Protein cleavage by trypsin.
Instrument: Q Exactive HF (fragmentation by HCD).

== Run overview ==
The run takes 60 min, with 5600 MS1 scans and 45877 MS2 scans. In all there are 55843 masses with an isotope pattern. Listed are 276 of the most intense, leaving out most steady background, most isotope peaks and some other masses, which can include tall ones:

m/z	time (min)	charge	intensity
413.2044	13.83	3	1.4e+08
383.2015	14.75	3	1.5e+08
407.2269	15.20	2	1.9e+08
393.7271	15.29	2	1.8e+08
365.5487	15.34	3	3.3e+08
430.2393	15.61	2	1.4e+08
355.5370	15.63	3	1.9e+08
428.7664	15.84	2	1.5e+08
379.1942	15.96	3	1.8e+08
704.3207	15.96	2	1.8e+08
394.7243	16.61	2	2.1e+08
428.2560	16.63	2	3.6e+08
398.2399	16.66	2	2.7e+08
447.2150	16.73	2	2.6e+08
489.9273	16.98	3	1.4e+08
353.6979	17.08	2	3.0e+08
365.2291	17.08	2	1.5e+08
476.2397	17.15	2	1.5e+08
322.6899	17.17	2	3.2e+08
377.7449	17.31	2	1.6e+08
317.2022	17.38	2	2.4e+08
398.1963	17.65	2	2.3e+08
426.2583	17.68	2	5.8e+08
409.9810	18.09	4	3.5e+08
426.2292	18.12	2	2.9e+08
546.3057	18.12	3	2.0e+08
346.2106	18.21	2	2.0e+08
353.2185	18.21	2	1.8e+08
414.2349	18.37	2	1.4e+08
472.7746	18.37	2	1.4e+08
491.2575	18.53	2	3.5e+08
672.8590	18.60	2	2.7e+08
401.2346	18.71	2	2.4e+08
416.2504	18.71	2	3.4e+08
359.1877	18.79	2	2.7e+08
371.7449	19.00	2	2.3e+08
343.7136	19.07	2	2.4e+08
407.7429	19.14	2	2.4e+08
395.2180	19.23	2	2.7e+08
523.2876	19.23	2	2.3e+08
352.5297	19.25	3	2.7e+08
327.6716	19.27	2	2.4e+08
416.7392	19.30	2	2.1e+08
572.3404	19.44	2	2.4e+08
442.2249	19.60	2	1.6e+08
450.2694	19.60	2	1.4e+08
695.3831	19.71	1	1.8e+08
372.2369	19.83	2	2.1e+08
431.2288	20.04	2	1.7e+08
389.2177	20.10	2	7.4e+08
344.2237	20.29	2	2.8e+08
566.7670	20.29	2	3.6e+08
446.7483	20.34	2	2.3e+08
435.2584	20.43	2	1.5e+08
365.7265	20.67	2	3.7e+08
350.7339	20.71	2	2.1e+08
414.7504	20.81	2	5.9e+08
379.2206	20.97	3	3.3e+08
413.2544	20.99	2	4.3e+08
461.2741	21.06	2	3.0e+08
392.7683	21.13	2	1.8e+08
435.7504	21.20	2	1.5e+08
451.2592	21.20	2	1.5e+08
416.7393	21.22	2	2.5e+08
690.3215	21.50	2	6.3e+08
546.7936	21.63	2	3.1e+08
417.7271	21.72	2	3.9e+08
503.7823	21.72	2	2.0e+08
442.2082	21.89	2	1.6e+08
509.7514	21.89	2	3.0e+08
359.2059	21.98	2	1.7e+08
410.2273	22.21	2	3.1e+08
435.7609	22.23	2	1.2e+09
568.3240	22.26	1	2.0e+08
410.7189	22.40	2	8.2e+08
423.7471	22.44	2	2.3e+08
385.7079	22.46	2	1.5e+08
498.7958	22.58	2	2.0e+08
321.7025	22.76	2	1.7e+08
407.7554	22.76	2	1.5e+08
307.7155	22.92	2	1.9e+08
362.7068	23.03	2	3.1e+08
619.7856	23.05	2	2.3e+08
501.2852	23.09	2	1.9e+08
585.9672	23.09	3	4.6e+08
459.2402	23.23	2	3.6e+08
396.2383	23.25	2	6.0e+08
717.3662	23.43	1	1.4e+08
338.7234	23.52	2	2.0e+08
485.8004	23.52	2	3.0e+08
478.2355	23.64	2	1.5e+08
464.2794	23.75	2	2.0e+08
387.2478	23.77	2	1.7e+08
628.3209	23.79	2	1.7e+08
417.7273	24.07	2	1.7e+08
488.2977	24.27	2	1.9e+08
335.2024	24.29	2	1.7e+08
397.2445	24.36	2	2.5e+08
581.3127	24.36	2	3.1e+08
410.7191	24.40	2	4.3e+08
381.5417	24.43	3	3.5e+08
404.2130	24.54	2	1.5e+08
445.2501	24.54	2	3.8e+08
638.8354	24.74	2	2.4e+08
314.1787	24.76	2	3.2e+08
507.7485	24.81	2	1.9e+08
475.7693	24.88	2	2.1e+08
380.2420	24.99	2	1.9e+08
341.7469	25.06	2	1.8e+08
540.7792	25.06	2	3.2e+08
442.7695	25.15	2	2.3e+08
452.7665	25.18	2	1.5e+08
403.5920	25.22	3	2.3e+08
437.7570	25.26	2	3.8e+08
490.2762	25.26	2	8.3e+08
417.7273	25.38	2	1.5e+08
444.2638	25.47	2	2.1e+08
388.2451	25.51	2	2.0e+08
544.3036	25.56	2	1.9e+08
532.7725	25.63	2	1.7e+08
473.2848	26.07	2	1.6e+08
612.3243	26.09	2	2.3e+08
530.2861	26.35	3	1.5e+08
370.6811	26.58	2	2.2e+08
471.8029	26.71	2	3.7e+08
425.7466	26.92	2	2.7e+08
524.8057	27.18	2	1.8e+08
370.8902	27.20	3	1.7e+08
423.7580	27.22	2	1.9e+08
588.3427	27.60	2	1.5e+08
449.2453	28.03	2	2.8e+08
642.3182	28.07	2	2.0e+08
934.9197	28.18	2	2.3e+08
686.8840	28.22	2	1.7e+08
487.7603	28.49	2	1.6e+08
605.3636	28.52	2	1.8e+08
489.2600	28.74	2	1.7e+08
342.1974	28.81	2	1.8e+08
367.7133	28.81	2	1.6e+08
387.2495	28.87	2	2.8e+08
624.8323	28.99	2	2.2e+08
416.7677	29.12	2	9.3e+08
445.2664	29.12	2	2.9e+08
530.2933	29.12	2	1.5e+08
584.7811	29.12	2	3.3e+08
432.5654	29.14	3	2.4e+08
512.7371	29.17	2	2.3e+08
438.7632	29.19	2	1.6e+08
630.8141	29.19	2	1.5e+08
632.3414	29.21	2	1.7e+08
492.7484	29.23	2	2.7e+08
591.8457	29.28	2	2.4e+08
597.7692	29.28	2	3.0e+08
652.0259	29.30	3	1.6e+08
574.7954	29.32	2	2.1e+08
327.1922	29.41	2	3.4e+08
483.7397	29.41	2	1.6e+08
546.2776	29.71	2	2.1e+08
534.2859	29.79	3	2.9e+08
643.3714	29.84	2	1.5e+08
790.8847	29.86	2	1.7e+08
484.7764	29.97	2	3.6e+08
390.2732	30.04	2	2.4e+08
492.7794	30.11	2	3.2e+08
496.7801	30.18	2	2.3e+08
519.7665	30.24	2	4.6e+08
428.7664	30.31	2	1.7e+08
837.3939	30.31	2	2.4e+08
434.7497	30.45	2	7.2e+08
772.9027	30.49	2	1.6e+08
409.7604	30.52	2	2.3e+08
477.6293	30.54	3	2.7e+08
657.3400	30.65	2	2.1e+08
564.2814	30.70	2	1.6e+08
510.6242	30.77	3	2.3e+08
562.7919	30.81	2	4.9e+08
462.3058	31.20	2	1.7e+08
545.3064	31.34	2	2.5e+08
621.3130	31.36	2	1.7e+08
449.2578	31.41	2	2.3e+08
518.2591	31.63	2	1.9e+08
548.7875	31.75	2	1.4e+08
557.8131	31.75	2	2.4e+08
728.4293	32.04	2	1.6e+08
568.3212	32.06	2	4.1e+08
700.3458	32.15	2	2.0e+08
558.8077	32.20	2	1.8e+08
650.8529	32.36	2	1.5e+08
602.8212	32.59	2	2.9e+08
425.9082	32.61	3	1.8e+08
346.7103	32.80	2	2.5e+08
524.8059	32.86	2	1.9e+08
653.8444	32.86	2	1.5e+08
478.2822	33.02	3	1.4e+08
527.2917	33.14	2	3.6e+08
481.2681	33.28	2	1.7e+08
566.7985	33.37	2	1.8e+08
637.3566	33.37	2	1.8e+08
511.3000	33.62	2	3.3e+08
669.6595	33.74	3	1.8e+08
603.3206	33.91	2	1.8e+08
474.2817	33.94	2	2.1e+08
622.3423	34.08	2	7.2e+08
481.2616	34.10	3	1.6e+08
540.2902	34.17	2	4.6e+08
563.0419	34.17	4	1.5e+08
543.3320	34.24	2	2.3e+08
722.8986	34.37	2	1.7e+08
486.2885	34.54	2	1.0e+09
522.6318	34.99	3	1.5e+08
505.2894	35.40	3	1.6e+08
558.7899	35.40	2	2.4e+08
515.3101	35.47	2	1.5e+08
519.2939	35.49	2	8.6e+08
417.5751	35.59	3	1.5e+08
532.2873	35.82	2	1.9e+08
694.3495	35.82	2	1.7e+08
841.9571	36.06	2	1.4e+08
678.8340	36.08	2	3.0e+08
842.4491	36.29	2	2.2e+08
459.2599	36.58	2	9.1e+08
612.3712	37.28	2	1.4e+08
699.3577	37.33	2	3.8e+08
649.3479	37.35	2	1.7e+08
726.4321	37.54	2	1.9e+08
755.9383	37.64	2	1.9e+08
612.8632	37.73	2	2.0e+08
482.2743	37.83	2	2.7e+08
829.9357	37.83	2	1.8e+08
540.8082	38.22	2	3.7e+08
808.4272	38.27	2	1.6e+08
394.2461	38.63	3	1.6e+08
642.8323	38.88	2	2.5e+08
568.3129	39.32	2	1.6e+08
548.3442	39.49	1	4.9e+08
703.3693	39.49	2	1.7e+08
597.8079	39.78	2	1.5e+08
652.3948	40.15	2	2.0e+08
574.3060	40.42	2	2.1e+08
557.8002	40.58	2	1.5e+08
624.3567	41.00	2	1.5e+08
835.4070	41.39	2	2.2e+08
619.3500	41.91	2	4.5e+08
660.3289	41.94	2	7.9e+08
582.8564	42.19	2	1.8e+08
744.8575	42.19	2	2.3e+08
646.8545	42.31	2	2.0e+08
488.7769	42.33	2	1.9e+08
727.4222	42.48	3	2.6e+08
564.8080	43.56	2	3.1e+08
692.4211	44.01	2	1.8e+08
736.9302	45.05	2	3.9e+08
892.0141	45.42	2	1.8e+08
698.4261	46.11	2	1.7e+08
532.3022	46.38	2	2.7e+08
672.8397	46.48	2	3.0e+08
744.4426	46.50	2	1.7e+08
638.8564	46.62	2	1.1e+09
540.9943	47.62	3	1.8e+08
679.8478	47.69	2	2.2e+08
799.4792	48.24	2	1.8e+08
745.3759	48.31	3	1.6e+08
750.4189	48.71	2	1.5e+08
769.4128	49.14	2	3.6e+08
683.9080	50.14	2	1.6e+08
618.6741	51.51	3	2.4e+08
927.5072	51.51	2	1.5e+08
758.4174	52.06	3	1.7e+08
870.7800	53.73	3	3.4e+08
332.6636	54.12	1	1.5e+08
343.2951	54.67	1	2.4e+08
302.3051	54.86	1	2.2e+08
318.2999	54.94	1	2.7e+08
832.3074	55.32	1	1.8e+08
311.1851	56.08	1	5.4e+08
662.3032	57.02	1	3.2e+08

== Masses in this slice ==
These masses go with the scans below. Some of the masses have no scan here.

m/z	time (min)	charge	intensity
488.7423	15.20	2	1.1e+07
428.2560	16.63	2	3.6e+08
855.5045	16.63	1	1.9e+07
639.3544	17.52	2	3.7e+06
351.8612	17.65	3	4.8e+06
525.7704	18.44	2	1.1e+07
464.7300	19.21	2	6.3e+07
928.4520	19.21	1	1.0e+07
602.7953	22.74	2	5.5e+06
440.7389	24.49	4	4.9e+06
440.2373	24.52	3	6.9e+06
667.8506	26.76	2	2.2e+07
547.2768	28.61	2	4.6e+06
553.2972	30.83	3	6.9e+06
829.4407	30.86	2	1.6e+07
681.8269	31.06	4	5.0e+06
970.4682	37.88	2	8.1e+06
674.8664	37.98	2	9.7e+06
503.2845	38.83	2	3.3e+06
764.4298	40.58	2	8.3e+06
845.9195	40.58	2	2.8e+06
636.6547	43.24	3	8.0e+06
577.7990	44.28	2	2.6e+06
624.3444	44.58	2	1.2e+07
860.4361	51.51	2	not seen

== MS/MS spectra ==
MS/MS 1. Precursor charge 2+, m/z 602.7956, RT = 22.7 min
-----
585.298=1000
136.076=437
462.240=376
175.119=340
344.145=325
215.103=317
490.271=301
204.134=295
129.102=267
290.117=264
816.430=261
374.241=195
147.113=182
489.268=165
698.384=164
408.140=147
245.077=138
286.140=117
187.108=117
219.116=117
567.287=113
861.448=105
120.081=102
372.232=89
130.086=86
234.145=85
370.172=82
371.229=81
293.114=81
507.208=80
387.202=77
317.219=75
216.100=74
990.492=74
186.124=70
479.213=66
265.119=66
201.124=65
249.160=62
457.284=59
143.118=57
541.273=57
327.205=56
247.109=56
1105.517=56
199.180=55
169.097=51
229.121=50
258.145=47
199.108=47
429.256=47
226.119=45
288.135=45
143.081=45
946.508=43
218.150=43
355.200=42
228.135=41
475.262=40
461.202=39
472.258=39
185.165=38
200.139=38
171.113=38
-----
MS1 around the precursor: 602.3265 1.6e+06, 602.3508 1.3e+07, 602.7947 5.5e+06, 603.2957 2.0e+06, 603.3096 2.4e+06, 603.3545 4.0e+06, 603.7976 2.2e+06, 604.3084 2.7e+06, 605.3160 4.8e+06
Possible sequences: no confident match

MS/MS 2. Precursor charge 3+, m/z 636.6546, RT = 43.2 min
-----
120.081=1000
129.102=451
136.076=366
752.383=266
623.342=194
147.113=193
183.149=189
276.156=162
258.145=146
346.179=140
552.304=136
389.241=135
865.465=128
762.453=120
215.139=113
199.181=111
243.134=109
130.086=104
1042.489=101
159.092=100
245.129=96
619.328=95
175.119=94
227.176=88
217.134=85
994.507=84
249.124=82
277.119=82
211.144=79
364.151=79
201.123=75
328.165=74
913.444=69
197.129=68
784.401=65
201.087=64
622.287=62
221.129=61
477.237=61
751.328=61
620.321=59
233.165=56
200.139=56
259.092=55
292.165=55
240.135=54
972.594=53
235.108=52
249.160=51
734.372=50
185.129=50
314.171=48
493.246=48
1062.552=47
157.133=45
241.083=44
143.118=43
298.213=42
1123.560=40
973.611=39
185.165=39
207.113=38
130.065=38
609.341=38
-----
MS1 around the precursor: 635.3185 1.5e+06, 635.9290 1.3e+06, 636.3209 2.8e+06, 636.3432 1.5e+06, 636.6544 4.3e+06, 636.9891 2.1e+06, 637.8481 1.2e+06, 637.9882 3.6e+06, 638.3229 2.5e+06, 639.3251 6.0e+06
Possible sequences:
  KYPFTFEELEAYIEK as its M+1 isotope, probability 99%
Assignments:
mz,ion
147.113,y1 +K
276.156,y2 +E
389.241,y3 +I
552.304,y4 +Y
623.342,y5 +A
752.383,y6 +E
865.465,y7 +L
994.507,y8 +E
1123.560,y9 +E
292.165,b2 +KY
784.401,b6
913.444,b7 +E
1042.489,b8 +E
129.102,y1-H2O
130.086,y1-NH3
258.145,y2-H2O
734.372,y6-H2O
619.328,b5-H2O
201.087,int(EA)
207.113,int(AY-CO)
215.139,int(EL-CO)
217.134,int(PF-CO)
221.129,int(FT-CO)
235.108,int(AY)
241.083,int(EE-H2O)
243.134,int(EL)
245.129,int(PF)
249.124,int(FT)
259.092,int(EE)
277.119,int(FE)
314.171,int(LEA)
328.165,int(PFT-H2O)
346.179,int(PFT)
364.151,int(EAY)
477.237,int(LEAY)
493.246,int(PFTF)
622.287,int(PFTFE)
751.328,int(PFTFEE)
120.081,immonium F
136.076,immonium Y

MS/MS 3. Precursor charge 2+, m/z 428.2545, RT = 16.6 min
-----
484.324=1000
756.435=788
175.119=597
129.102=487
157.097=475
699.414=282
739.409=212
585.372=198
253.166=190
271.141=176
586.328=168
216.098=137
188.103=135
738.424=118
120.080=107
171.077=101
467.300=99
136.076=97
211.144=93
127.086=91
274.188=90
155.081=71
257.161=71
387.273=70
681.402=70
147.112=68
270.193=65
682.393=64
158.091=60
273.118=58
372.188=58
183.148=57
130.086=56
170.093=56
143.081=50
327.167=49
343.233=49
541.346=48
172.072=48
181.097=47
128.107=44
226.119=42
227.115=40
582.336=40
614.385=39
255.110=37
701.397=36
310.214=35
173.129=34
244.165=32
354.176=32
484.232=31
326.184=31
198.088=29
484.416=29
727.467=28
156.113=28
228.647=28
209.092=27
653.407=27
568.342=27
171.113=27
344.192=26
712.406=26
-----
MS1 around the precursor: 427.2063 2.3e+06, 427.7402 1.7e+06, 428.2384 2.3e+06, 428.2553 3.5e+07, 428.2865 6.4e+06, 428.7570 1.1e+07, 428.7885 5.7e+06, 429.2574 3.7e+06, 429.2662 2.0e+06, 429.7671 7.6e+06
Possible sequences:
  VGNTPLVR, probability 99%
Assignments:
mz,ion
175.119,y1 +R
274.188,y2 +V
387.273,y3 +L
484.324,y4 +P
585.372,y5 +T
699.414,y6 +N
756.435,y7 +G
157.097,b2 +VG
271.141,b3 +N
372.188,b4 +T
681.402,b7 +PLV
158.091,y1-NH3
257.161,y2-NH3
467.300,y4-NH3
568.342,y5-NH3
682.393,y6-NH3
738.424,y7-H2O
739.409,y7-NH3
354.176,b4-H2O
129.102,a2
344.192,a4
172.072,int(GN)
183.148,int(PL-CO)
188.103,int(NT-CO)
198.088,int(NT-H2O)
211.144,int(PL)
216.098,int(NT)
255.110,int(GNT-H2O)
273.118,int(GNT)
310.214,int(PLV)

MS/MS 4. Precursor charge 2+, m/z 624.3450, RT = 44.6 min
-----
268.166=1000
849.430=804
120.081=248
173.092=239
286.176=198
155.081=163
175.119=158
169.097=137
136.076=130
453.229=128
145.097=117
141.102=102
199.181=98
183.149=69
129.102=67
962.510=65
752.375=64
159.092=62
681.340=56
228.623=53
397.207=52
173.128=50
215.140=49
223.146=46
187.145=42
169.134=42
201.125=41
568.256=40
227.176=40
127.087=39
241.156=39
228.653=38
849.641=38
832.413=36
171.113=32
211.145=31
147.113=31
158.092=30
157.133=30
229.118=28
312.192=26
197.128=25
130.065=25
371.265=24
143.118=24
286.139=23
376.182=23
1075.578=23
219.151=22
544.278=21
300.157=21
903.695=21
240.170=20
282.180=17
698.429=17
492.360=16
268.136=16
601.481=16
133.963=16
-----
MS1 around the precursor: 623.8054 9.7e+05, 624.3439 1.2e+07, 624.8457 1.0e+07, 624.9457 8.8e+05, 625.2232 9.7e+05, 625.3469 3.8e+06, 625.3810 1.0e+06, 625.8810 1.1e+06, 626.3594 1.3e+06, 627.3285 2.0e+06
Possible sequences:
  ATLLPALDFMR, probability 99%
Assignments:
mz,ion
175.119,y1 +R
453.229,y3 +FM
568.256,y4 +D
681.340,y5 +L
752.375,y6 +A
849.430,y7 +P
962.510,y8 +L
173.092,b2 +AT
286.176,b3 +L
158.092,y1-NH3
155.081,b2-H2O
268.166,b3-H2O
145.097,a2
141.102,int(PA-CO)
169.097,int(PA)
183.149,int(LP-CO)
187.145,int(TL-CO)
197.128,int(TL-H2O)
199.181,int(LL-CO)
201.125,int(LD-CO)
211.145,int(LP)
215.140,int(TL)
227.176,int(LL)
229.118,int(LD)
282.180,int(LPA)
300.157,int(ALD)
397.207,int(PALD)
544.278,int(PALDF)
120.081,immonium F

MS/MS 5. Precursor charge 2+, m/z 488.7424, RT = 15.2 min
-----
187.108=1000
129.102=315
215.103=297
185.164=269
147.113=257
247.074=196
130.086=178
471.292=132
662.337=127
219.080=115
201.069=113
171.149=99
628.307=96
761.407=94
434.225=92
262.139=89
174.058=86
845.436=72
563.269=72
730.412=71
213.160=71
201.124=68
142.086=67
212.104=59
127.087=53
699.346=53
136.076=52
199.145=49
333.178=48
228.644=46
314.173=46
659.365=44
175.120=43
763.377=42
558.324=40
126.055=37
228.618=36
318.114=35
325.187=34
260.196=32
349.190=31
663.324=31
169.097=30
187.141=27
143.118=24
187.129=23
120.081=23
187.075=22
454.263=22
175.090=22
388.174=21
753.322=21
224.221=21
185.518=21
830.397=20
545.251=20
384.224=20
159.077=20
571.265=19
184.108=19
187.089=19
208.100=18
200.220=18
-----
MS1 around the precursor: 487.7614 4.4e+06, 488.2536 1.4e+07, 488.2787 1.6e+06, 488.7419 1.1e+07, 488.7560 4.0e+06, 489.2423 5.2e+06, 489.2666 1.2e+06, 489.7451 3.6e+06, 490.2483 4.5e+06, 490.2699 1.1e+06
Possible sequences:
  MDATSPNIK, probability 99%
Assignments:
mz,ion
147.113,y1 +K
260.196,y2 +I
471.292,y4 +PN
558.324,y5 +S
730.412,y7 +AT
845.436,y8 +D
247.074,b2 +MD
318.114,b3 +A
129.102,y1-H2O
130.086,y1-NH3
454.263,y4-NH3
219.080,a2
325.187,int(PNI)

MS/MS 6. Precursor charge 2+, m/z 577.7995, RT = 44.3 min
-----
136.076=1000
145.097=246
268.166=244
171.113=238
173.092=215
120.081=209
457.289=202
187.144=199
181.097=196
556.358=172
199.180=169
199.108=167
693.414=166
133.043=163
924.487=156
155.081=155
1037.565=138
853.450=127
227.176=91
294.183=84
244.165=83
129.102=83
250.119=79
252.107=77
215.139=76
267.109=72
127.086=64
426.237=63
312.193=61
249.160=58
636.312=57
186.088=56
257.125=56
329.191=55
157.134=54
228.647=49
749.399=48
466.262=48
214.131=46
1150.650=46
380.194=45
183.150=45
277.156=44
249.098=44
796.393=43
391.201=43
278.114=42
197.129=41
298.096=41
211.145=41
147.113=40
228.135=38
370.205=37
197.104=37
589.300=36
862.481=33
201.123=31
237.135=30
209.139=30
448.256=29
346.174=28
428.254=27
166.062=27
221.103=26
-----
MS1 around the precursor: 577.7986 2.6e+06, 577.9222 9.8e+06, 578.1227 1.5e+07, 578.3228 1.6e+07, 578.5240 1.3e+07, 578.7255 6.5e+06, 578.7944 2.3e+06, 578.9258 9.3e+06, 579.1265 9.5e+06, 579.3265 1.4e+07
Possible sequences: no reliable match

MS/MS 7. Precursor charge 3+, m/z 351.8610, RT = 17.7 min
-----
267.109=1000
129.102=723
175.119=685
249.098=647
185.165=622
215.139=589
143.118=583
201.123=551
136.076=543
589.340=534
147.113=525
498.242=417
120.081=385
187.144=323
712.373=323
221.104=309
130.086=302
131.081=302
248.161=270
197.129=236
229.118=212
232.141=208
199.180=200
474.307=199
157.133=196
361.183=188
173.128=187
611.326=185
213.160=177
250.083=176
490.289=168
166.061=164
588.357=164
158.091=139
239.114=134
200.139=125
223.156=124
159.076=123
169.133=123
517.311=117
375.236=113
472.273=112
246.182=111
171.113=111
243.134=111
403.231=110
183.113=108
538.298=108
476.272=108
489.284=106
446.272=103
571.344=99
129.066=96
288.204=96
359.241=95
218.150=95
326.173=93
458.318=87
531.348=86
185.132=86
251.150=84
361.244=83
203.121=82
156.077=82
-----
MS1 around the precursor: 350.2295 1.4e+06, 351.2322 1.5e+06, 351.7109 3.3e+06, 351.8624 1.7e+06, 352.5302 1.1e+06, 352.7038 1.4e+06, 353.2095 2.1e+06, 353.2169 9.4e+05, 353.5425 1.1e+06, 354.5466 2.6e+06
Possible sequences:
  VEITIHEGR, probability 98%
Assignments:
mz,ion
175.119,y1 +R
232.141,y2 +G
361.183,y3 +E
498.242,y4 +H
611.326,y5 +I
712.373,y6 +T
229.118,b2 +VE
158.091,y1-NH3
201.123,a2

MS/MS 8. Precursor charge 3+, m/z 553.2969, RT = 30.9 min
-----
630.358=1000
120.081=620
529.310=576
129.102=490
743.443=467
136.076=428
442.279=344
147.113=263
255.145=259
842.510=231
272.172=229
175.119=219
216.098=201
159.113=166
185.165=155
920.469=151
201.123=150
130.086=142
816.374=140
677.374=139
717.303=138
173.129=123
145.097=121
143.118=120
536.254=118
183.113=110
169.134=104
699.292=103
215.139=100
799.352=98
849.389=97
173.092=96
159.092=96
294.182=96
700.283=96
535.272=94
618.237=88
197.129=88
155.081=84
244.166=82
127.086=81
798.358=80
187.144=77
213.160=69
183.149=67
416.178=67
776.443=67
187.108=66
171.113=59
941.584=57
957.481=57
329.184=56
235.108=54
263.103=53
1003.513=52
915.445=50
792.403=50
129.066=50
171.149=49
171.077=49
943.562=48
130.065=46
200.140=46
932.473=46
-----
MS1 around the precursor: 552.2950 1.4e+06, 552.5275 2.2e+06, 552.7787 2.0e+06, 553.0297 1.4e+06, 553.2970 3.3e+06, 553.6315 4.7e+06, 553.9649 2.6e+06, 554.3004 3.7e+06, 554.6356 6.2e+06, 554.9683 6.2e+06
Possible sequences:
  ATENSDVVVITSGIPR, probability 99%
Assignments:
mz,ion
175.119,y1 +R
272.172,y2 +P
442.279,y4 +GI
529.310,y5 +S
630.358,y6 +T
743.443,y7 +I
842.510,y8 +V
941.584,y9 +V
173.092,b2 +AT
416.178,b4 +EN
618.237,b6 +SD
717.303,b7 +V
816.374,b8 +V
915.445,b9 +V
255.145,y2-NH3
155.081,b2-H2O
699.292,b7-H2O
700.283,b7-NH3
798.358,b8-H2O
799.352,b8-NH3
145.097,a2
143.118,int(GI-CO)
171.113,int(GI)
185.165,int(VI-CO)
187.144,int(IT-CO)
197.129,int(IT-H2O)
213.160,int(VI)
215.139,int(IT)

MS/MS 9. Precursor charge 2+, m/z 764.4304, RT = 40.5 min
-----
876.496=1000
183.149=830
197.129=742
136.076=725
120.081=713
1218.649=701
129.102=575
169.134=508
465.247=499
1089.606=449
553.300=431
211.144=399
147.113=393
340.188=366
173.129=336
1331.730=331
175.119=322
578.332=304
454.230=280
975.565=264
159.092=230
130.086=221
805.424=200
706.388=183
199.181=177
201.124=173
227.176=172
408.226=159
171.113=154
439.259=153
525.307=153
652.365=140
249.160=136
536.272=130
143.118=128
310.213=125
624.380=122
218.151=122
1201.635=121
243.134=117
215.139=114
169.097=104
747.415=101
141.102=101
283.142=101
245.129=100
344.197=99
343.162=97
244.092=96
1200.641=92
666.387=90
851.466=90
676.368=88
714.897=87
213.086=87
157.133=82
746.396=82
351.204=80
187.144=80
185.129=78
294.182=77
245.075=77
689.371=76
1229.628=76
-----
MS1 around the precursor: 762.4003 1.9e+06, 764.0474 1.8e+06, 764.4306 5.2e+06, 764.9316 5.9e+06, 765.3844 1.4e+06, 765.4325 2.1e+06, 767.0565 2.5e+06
Possible sequences:
  VPIENVLGQIGGGFK, probability 99%
Assignments:
mz,ion
147.113,y1 +K
294.182,y2 +F
351.204,y3 +G
408.226,y4 +G
465.247,y5 +G
578.332,y6 +I
706.388,y7 +Q
876.496,y9 +LG
975.565,y10 +V
1089.606,y11 +N
1218.649,y12 +E
1331.730,y13 +I
714.897,y14^2 +P
197.129,b2 +VP
310.213,b3 +I
439.259,b4 +E
553.300,b5 +N
652.365,b6 +V
129.102,y1-H2O
130.086,y1-NH3
689.371,y7-NH3
1200.641,y12-H2O
1201.635,y12-NH3
536.272,b5-NH3
169.134,a2
525.307,a5
143.118,int(LG-CO)
171.113,int(LG)
183.149,int(PI-CO)
211.144,int(PI)
215.139,int(IE-CO)
243.134,int(IE)
244.092,int(EN)
340.188,int(PIE)
343.162,int(ENV)
454.230,int(PIEN)
666.387,int(PIENVL)
120.081,immonium F

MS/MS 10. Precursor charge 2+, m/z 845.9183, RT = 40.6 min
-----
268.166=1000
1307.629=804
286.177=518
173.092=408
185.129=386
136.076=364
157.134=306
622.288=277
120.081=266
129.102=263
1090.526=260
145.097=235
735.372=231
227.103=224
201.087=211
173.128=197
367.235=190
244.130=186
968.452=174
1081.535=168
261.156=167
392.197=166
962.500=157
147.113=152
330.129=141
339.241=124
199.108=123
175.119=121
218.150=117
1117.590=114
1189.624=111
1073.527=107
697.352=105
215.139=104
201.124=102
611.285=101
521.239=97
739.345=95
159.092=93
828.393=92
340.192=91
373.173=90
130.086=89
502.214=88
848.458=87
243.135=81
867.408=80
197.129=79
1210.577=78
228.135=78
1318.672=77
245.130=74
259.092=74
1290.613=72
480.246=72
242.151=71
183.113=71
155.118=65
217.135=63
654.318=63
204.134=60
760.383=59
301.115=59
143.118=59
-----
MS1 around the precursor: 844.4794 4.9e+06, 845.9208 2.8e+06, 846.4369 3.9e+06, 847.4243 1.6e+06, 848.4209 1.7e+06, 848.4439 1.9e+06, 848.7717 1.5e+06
Possible sequences:
  TAAEEVQNIITEMGGK, probability 99%
Assignments:
mz,ion
147.113,y1 +K
204.134,y2 +G
261.156,y3 +G
392.197,y4 +M
521.239,y5 +E
622.288,y6 +T
735.372,y7 +I
848.458,y8 +I
962.500,y9 +N
1189.624,y11 +VQ
1318.672,y12 +E
173.092,b2 +TA
244.130,b3 +A
373.173,b4 +E
502.214,b5 +E
129.102,y1-H2O
130.086,y1-NH3
1073.527,y10-NH3
145.097,a2
330.129,int(AEE)
Probably mixed in: ALTVPELTQQMFDAK (2+, m/z 846.44): b2 185.129, y2 218.150, b3 286.177, y4 480.246, y5 611.285, y6 739.345, y7 867.408, y8 968.452, y9 1081.535, y10 1210.577, y11 1307.629

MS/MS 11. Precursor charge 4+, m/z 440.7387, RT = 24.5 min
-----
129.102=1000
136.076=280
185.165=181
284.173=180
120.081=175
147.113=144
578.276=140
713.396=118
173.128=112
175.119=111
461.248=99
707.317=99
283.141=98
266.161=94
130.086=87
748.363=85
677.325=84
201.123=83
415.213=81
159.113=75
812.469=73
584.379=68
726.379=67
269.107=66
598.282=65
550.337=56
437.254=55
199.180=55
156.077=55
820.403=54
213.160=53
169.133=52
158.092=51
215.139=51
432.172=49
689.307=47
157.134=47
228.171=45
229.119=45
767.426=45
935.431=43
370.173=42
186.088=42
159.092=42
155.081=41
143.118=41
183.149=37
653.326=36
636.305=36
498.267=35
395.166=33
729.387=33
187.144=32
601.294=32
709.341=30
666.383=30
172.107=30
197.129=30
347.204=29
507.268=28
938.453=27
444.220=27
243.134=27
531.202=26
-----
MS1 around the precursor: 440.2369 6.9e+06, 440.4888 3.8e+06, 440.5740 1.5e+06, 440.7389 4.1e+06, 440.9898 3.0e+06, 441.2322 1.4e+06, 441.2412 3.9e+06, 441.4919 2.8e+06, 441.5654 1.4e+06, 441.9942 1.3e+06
Possible sequences:
  IVKPGQSLDLEYMHK as its M+2 isotope, probability 99%
Assignments:
mz,ion
147.113,y1 +K
284.173,y2 +H
415.213,y3 +M
578.276,y4 +Y
707.317,y5 +E
820.403,y6 +L
935.431,y7 +D
709.341,y12^2
213.160,b2 +IV
129.102,y1-H2O
130.086,y1-NH3
266.161,y2-H2O
689.307,y5-H2O
347.204,b7-NH3^2
185.165,a2
283.141,int(PGQ)
370.173,int(PGQS)
432.172,int(YMH)
598.282,int(PGQSLD)
136.076,immonium Y

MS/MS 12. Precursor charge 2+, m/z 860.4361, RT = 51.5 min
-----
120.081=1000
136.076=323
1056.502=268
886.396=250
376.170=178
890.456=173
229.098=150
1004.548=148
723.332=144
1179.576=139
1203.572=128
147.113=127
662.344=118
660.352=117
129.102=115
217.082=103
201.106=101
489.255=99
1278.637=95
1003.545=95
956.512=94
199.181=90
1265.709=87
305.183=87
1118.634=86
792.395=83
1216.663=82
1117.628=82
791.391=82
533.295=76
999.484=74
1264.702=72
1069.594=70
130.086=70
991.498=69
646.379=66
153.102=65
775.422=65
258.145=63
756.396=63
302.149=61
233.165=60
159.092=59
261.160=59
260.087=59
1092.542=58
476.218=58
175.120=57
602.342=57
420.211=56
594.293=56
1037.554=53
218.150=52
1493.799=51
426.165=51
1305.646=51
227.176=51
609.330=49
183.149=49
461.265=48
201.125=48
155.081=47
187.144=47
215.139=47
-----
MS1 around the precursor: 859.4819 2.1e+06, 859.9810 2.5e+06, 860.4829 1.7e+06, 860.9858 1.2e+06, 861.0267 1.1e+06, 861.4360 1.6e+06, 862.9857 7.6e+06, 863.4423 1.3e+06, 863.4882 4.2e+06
Possible sequences:
  MSDGLFLSIFYDIAK, probability 99%
Assignments:
mz,ion
147.113,y1 +K
218.150,y2 +A
609.330,y5 +YDI
756.396,y6 +F
956.512,y8 +SI
1069.594,y9 +L
1216.663,y10 +F
129.102,y1-H2O
130.086,y1-NH3
201.125,y2-NH3
260.087,int(SDG)
426.165,int(FYD)
120.081,immonium F
136.076,immonium Y

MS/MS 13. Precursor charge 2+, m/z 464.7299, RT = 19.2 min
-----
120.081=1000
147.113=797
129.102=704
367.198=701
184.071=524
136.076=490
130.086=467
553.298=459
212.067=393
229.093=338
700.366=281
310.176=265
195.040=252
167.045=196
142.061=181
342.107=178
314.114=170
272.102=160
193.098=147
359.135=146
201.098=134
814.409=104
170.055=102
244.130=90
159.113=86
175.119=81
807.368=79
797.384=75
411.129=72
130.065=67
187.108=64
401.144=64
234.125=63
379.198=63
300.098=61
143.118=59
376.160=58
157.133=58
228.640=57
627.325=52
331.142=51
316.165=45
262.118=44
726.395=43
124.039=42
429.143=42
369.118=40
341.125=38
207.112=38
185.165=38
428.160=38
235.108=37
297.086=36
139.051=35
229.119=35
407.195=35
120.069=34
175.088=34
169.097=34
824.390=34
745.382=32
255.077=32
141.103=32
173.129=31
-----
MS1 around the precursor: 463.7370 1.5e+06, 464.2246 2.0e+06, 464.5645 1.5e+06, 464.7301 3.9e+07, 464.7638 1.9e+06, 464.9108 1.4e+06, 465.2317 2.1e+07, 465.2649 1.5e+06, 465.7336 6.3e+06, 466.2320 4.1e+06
Possible sequences:
  NNFSVGYK, probability 99%
Assignments:
mz,ion
147.113,y1 +K
310.176,y2 +Y
367.198,y3 +G
553.298,y5 +SV
700.366,y6 +F
814.409,y7 +N
229.093,b2 +NN
376.160,b3 +F
129.102,y1-H2O
130.086,y1-NH3
797.384,y7-NH3
212.067,b2-NH3
359.135,b3-NH3
201.098,a2
159.113,int(SV-CO)
169.097,int(SV-H2O)
187.108,int(SV)
207.112,int(FS-CO)
234.125,int(NF-CO)
235.108,int(FS)
244.130,int(SVG)
262.118,int(NF)
407.195,int(SVGY)
120.081,immonium F
136.076,immonium Y

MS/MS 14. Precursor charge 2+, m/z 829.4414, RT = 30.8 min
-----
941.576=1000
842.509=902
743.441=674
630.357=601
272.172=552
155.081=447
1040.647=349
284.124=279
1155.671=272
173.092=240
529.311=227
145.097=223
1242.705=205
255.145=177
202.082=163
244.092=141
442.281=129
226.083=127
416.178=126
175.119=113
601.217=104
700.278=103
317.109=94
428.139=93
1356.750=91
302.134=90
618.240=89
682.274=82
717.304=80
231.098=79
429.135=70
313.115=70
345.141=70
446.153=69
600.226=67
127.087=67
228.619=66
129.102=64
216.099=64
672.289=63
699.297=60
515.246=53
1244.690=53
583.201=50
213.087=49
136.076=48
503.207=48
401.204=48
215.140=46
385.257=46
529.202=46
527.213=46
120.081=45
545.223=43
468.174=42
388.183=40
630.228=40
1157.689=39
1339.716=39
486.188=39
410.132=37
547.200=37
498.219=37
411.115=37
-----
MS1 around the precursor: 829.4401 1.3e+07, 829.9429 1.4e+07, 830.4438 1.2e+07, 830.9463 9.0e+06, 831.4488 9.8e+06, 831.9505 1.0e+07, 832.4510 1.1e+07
The same neutral mass as scan 8, in a different charge state and at about the same time. Shared peaks include that scan's y1, y2, y4, y5, y6, y7, y8 and y9.
Possible sequences:
  ATENSDVVVITSGIPR, probability 99%
Assignments:
mz,ion
175.119,y1 +R
272.172,y2 +P
385.257,y3 +I
442.281,y4 +G
529.311,y5 +S
630.357,y6 +T
743.441,y7 +I
842.509,y8 +V
941.576,y9 +V
1040.647,y10 +V
1155.671,y11 +D
1242.705,y12 +S
1356.750,y13 +N
173.092,b2 +AT
302.134,b3 +E
416.178,b4 +N
503.207,b5 +S
618.240,b6 +D
717.304,b7 +V
255.145,y2-NH3
1339.716,y13-NH3
155.081,b2-H2O
284.124,b3-H2O
486.188,b5-NH3
600.226,b6-H2O
699.297,b7-H2O
700.278,b7-NH3
145.097,a2
388.183,a4
202.082,int(NS)
213.087,int(TE-H2O)
215.140,int(IT)
216.099,int(EN-CO)
226.083,int(EN-H2O)
231.098,int(TE)
244.092,int(EN)
317.109,int(NSD)
345.141,int(TEN)
401.204,int(SDVV)
446.153,int(ENSD)

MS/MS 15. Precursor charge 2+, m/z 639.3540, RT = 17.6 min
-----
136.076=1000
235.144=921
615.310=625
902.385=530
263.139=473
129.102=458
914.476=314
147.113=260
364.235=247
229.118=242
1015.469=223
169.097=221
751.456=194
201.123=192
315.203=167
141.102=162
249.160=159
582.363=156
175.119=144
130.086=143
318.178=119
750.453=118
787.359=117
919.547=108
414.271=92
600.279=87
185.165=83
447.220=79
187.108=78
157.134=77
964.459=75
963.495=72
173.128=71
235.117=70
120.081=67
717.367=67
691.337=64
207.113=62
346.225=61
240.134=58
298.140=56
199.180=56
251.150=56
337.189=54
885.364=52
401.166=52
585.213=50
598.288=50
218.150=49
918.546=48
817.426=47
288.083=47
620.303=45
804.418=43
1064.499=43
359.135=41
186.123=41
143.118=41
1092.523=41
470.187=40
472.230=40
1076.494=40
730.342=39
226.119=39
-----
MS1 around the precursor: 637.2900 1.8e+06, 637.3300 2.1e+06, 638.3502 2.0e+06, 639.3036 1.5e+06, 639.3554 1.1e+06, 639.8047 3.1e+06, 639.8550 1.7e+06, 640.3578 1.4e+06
Possible sequences:
  ILHPTC(cam)IQPAK, probability 99%
Assignments:
mz,ion
147.113,y1 +K
218.150,y2 +A
315.203,y3 +P
817.426,y7
914.476,y8 +P
364.235,b3 +ILH
129.102,y1-H2O
130.086,y1-NH3
201.123,y2-NH3
346.225,b3-H2O
199.180,a2

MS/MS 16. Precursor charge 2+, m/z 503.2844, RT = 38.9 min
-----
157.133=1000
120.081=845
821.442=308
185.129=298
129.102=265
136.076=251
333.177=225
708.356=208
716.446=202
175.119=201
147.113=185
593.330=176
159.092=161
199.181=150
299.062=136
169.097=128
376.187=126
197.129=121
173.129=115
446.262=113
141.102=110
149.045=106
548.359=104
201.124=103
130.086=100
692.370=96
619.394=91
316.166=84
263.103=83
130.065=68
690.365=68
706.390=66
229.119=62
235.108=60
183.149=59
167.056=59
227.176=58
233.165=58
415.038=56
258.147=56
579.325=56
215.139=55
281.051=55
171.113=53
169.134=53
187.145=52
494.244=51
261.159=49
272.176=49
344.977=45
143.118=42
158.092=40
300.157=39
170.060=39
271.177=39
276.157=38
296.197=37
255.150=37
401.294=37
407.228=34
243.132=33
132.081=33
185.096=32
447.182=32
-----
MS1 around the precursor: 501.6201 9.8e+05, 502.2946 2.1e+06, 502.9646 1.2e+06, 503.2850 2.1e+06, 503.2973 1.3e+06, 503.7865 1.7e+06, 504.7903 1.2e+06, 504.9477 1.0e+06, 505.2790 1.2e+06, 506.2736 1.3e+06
Possible sequences:
  ALLDFLGEK, probability 99%
Assignments:
mz,ion
147.113,y1 +K
276.157,y2 +E
333.177,y3 +G
446.262,y4 +L
593.330,y5 +F
708.356,y6 +D
821.442,y7 +L
185.129,b2 +AL
129.102,y1-H2O
130.086,y1-NH3
258.147,y2-H2O
157.133,a2
143.118,int(LG-CO)
171.113,int(LG)
199.181,int(LL-CO)
201.124,int(LD-CO)
227.176,int(LL)
229.119,int(LD)
233.165,int(FL-CO)
235.108,int(DF-CO)
261.159,int(FL)
263.103,int(DF)
300.157,int(LGE)
376.187,int(LDF)
120.081,immonium F

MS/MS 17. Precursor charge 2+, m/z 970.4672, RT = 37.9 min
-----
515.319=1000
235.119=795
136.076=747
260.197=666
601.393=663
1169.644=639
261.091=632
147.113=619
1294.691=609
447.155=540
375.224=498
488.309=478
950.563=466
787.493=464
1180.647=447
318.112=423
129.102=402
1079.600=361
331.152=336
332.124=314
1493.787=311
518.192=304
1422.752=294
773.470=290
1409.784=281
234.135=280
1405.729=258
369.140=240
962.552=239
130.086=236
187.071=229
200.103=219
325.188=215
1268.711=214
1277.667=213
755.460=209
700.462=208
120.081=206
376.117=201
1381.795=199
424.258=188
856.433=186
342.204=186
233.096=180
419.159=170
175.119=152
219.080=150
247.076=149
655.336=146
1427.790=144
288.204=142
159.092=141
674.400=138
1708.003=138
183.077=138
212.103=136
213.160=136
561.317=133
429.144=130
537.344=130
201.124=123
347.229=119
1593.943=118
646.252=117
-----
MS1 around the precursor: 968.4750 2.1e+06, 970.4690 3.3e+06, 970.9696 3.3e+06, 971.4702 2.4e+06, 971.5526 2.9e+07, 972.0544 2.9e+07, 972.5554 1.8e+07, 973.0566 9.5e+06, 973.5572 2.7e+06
Possible sequences:
  ADMEAQNTEYSVLLDIK, probability 99%
Assignments:
mz,ion
147.113,y1 +K
260.197,y2 +I
375.224,y3 +D
488.309,y4 +L
601.393,y5 +L
700.462,y6 +V
787.493,y7 +S
950.563,y8 +Y
1079.600,y9 +E
1180.647,y10 +T
1294.691,y11 +N
1422.752,y12 +Q
1493.787,y13 +A
187.071,b2 +AD
318.112,b3 +M
447.155,b4 +E
518.192,b5 +A
646.252,b6 +Q
129.102,y1-H2O
130.086,y1-NH3
1277.667,y11-NH3
1405.729,y12-NH3
429.144,b4-H2O
419.159,a4
200.103,int(AQ)
213.160,int(VL)
219.080,int(DM-CO)
233.096,int(ME-CO)
247.076,int(DM)
261.091,int(ME)
342.204,int(LLD)
376.117,int(DME)
136.076,immonium Y

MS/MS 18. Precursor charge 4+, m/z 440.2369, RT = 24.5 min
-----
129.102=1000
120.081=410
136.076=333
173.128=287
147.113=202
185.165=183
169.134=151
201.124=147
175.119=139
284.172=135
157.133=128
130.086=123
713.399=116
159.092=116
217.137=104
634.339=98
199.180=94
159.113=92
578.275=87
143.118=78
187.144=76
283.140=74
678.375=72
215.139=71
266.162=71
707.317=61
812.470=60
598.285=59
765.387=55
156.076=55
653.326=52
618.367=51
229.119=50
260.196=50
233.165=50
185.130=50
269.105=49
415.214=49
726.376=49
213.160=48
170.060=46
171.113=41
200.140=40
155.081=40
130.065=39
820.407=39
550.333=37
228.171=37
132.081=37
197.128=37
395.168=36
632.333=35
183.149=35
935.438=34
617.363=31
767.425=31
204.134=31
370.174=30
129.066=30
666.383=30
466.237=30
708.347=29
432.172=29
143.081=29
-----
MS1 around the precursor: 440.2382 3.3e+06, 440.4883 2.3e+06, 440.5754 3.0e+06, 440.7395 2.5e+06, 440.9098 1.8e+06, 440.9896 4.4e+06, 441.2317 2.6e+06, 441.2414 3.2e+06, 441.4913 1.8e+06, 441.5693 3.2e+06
Possible sequences:
  IVKPGQSLDLEYMHK, probability 99%
Assignments:
mz,ion
147.113,y1 +K
284.172,y2 +H
415.214,y3 +M
578.275,y4 +Y
707.317,y5 +E
820.407,y6 +L
935.438,y7 +D
213.160,b2 +IV
129.102,y1-H2O
130.086,y1-NH3
266.162,y2-H2O
185.165,a2
283.140,int(PGQ)
370.174,int(PGQS)
432.172,int(YMH)
598.285,int(PGQSLD)
136.076,immonium Y

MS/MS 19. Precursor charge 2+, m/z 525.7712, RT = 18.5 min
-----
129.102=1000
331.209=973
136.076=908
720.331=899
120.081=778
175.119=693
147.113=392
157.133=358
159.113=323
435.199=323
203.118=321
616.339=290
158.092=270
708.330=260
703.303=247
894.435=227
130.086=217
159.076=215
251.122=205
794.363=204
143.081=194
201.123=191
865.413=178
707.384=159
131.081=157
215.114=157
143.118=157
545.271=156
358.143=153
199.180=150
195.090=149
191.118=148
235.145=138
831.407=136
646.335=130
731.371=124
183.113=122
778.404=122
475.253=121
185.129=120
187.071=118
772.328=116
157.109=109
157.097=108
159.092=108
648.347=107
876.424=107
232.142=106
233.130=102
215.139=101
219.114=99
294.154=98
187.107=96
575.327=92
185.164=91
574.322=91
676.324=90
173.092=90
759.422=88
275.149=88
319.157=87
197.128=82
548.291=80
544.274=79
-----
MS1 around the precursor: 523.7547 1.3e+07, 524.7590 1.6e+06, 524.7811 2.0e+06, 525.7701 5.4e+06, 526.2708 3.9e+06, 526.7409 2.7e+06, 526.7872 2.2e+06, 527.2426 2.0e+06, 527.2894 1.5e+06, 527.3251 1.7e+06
Possible sequences:
  RYDLGDVGR, probability 99%
Assignments:
mz,ion
175.119,y1 +R
232.142,y2 +G
331.209,y3 +V
616.339,y6 +LGD
731.371,y7 +D
894.435,y8 +Y
435.199,b3 +RYD
548.291,b4 +L
720.331,b6 +GD
876.424,b8 +VG
157.109,y1-H2O
158.092,y1-NH3
215.114,y2-NH3
294.154,b5-H2O^2
703.303,b6-NH3
136.076,immonium Y

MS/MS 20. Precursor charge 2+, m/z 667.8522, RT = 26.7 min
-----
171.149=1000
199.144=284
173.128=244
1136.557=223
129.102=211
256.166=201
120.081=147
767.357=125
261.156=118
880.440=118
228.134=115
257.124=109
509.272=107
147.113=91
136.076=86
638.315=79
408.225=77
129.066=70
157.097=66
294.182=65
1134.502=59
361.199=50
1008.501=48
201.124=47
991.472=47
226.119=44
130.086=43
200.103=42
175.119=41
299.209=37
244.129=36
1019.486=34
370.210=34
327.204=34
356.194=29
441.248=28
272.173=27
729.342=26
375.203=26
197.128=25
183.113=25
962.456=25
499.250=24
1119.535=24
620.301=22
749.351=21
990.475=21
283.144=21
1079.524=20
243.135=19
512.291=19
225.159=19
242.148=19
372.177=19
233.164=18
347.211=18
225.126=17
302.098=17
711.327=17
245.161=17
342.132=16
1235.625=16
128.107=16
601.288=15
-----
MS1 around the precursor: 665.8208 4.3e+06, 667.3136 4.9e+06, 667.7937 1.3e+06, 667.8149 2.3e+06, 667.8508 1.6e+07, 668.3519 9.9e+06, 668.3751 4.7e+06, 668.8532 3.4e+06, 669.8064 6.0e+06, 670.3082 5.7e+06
Possible sequences:
  VVGAQLEETFNK, probability 99%
Assignments:
mz,ion
147.113,y1 +K
261.156,y2 +N
408.225,y3 +F
509.272,y4 +T
638.315,y5 +E
767.357,y6 +E
880.440,y7 +L
1008.501,y8 +Q
1136.557,y10 +GA
1235.625,y11 +V
199.144,b2 +VV
256.166,b3 +G
327.204,b4 +A
129.102,y1-H2O
130.086,y1-NH3
244.129,y2-NH3
620.301,y5-H2O
749.351,y6-H2O
991.472,y8-NH3
1119.535,y10-NH3
171.149,a2
299.209,a4
129.066,int(GA)
157.097,int(VG)
200.103,int(AQ)
228.134,int(VGA)
242.148,int(QL)
243.135,int(LE)
257.124,int(GAQ)
356.194,int(VGAQ)
370.210,int(GAQL)
372.177,int(LEE)
120.081,immonium F

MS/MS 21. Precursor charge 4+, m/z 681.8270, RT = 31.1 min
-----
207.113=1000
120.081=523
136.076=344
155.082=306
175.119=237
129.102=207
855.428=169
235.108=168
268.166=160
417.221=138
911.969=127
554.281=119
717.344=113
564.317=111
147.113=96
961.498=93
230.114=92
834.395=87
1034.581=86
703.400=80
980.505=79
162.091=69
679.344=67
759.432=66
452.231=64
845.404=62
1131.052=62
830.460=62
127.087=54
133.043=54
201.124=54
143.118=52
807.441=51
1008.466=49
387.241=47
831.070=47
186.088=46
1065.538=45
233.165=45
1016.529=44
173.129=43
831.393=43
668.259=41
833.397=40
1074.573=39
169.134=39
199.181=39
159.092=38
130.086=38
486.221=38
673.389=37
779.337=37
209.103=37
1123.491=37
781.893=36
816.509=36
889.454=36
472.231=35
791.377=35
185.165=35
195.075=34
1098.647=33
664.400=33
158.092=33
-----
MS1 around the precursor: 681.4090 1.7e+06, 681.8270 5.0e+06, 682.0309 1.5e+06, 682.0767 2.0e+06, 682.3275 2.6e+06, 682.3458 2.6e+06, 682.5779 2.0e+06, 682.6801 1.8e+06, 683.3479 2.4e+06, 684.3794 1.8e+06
Possible sequences:
  SFTQDDAHIFC(cam)RPDQVKDEFLR, probability 99%
Assignments:
mz,ion
175.119,y1 +R
564.317,y4 +EFL
679.344,y5 +D
807.441,y6 +K
1034.581,y8 +QV
781.893,y12^2
855.428,y13^2 +F
911.969,y14^2 +I
980.505,y15^2 +H
1131.052,y18^2 +DDA
235.108,b2 +SF
158.092,y1-NH3
207.113,a2
209.103,int(AH)
230.114,int(TQ)
120.081,immonium F
133.043,immonium C(cam)

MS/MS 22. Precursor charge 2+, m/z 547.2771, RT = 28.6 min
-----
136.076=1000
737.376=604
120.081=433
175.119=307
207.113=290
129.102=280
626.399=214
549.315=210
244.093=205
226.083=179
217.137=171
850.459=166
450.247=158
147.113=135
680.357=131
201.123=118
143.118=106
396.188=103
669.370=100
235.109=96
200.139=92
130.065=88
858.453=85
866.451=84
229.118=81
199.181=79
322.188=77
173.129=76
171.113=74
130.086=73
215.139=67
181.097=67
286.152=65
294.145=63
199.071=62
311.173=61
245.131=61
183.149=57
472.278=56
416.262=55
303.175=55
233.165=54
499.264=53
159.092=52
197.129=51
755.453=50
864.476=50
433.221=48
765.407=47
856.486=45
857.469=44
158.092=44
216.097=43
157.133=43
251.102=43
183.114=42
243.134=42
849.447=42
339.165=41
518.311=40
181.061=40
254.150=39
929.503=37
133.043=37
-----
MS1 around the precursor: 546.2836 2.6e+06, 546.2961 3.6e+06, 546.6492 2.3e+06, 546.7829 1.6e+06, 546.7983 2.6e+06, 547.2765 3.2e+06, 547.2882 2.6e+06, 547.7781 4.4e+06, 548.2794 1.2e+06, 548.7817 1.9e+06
Possible sequences:
  ENIGMVFQR, probability 99%
Assignments:
mz,ion
175.119,y1 +R
303.175,y2 +Q
450.247,y3 +F
549.315,y4 +V
680.357,y5 +M
737.376,y6 +G
850.459,y7 +I
244.093,b2 +EN
158.092,y1-NH3
286.152,y2-NH3
433.221,y3-NH3
226.083,b2-H2O
339.165,b3-H2O
396.188,b4-H2O
216.097,a2
120.081,immonium F

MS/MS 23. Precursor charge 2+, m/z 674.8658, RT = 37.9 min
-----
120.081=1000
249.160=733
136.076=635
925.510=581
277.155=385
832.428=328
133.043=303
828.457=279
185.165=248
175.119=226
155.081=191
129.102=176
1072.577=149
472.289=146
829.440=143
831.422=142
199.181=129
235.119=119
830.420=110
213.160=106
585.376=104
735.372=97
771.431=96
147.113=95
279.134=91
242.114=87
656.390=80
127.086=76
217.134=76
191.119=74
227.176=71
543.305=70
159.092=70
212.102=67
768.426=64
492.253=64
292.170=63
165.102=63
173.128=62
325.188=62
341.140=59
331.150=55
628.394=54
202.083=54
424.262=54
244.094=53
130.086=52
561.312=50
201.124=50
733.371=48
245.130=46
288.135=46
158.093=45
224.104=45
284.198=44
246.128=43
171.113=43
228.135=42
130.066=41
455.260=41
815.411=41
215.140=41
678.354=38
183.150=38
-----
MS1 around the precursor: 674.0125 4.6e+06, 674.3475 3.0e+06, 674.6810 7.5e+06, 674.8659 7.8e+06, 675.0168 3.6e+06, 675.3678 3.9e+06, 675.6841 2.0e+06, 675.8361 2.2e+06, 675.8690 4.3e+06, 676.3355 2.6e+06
Possible sequences:
  YIFPGGELPSLR, probability 99%
Assignments:
mz,ion
175.119,y1 +R
472.289,y4 +PSL
585.376,y5 +L
771.431,y7 +GE
828.457,y8 +G
925.510,y9 +P
1072.577,y10 +F
277.155,b2 +YI
158.093,y1-NH3
455.260,y4-NH3
249.160,a2
127.086,int(PG-CO)
155.081,int(PG)
173.128,int(SL-CO)
201.124,int(SL)
212.102,int(PGG)
217.134,int(FP-CO)
244.094,int(GGE)
245.130,int(FP)
120.081,immonium F
136.076,immonium Y

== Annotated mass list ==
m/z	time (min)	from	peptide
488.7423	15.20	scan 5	MDATSPNIK
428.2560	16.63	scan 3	VGNTPLVR
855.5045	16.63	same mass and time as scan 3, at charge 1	VGNTPLVR
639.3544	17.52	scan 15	ILHPTC(cam)IQPAK
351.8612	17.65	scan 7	VEITIHEGR
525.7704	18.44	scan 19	RYDLGDVGR
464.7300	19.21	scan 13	NNFSVGYK
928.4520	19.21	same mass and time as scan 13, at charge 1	NNFSVGYK
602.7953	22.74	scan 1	unassigned
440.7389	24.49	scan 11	IVKPGQSLDLEYMHK as its M+2 isotope
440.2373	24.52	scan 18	IVKPGQSLDLEYMHK
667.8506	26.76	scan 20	VVGAQLEETFNK
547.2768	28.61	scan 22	ENIGMVFQR
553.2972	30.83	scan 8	ATENSDVVVITSGIPR
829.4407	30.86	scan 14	ATENSDVVVITSGIPR
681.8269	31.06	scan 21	SFTQDDAHIFC(cam)RPDQVKDEFLR
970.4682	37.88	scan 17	ADMEAQNTEYSVLLDIK
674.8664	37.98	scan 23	YIFPGGELPSLR
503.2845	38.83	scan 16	ALLDFLGEK
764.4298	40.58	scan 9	VPIENVLGQIGGGFK
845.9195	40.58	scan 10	TAAEEVQNIITEMGGK
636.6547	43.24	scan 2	KYPFTFEELEAYIEK as its M+1 isotope
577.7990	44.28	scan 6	unassigned
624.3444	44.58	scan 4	ATLLPALDFMR
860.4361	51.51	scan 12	MSDGLFLSIFYDIAK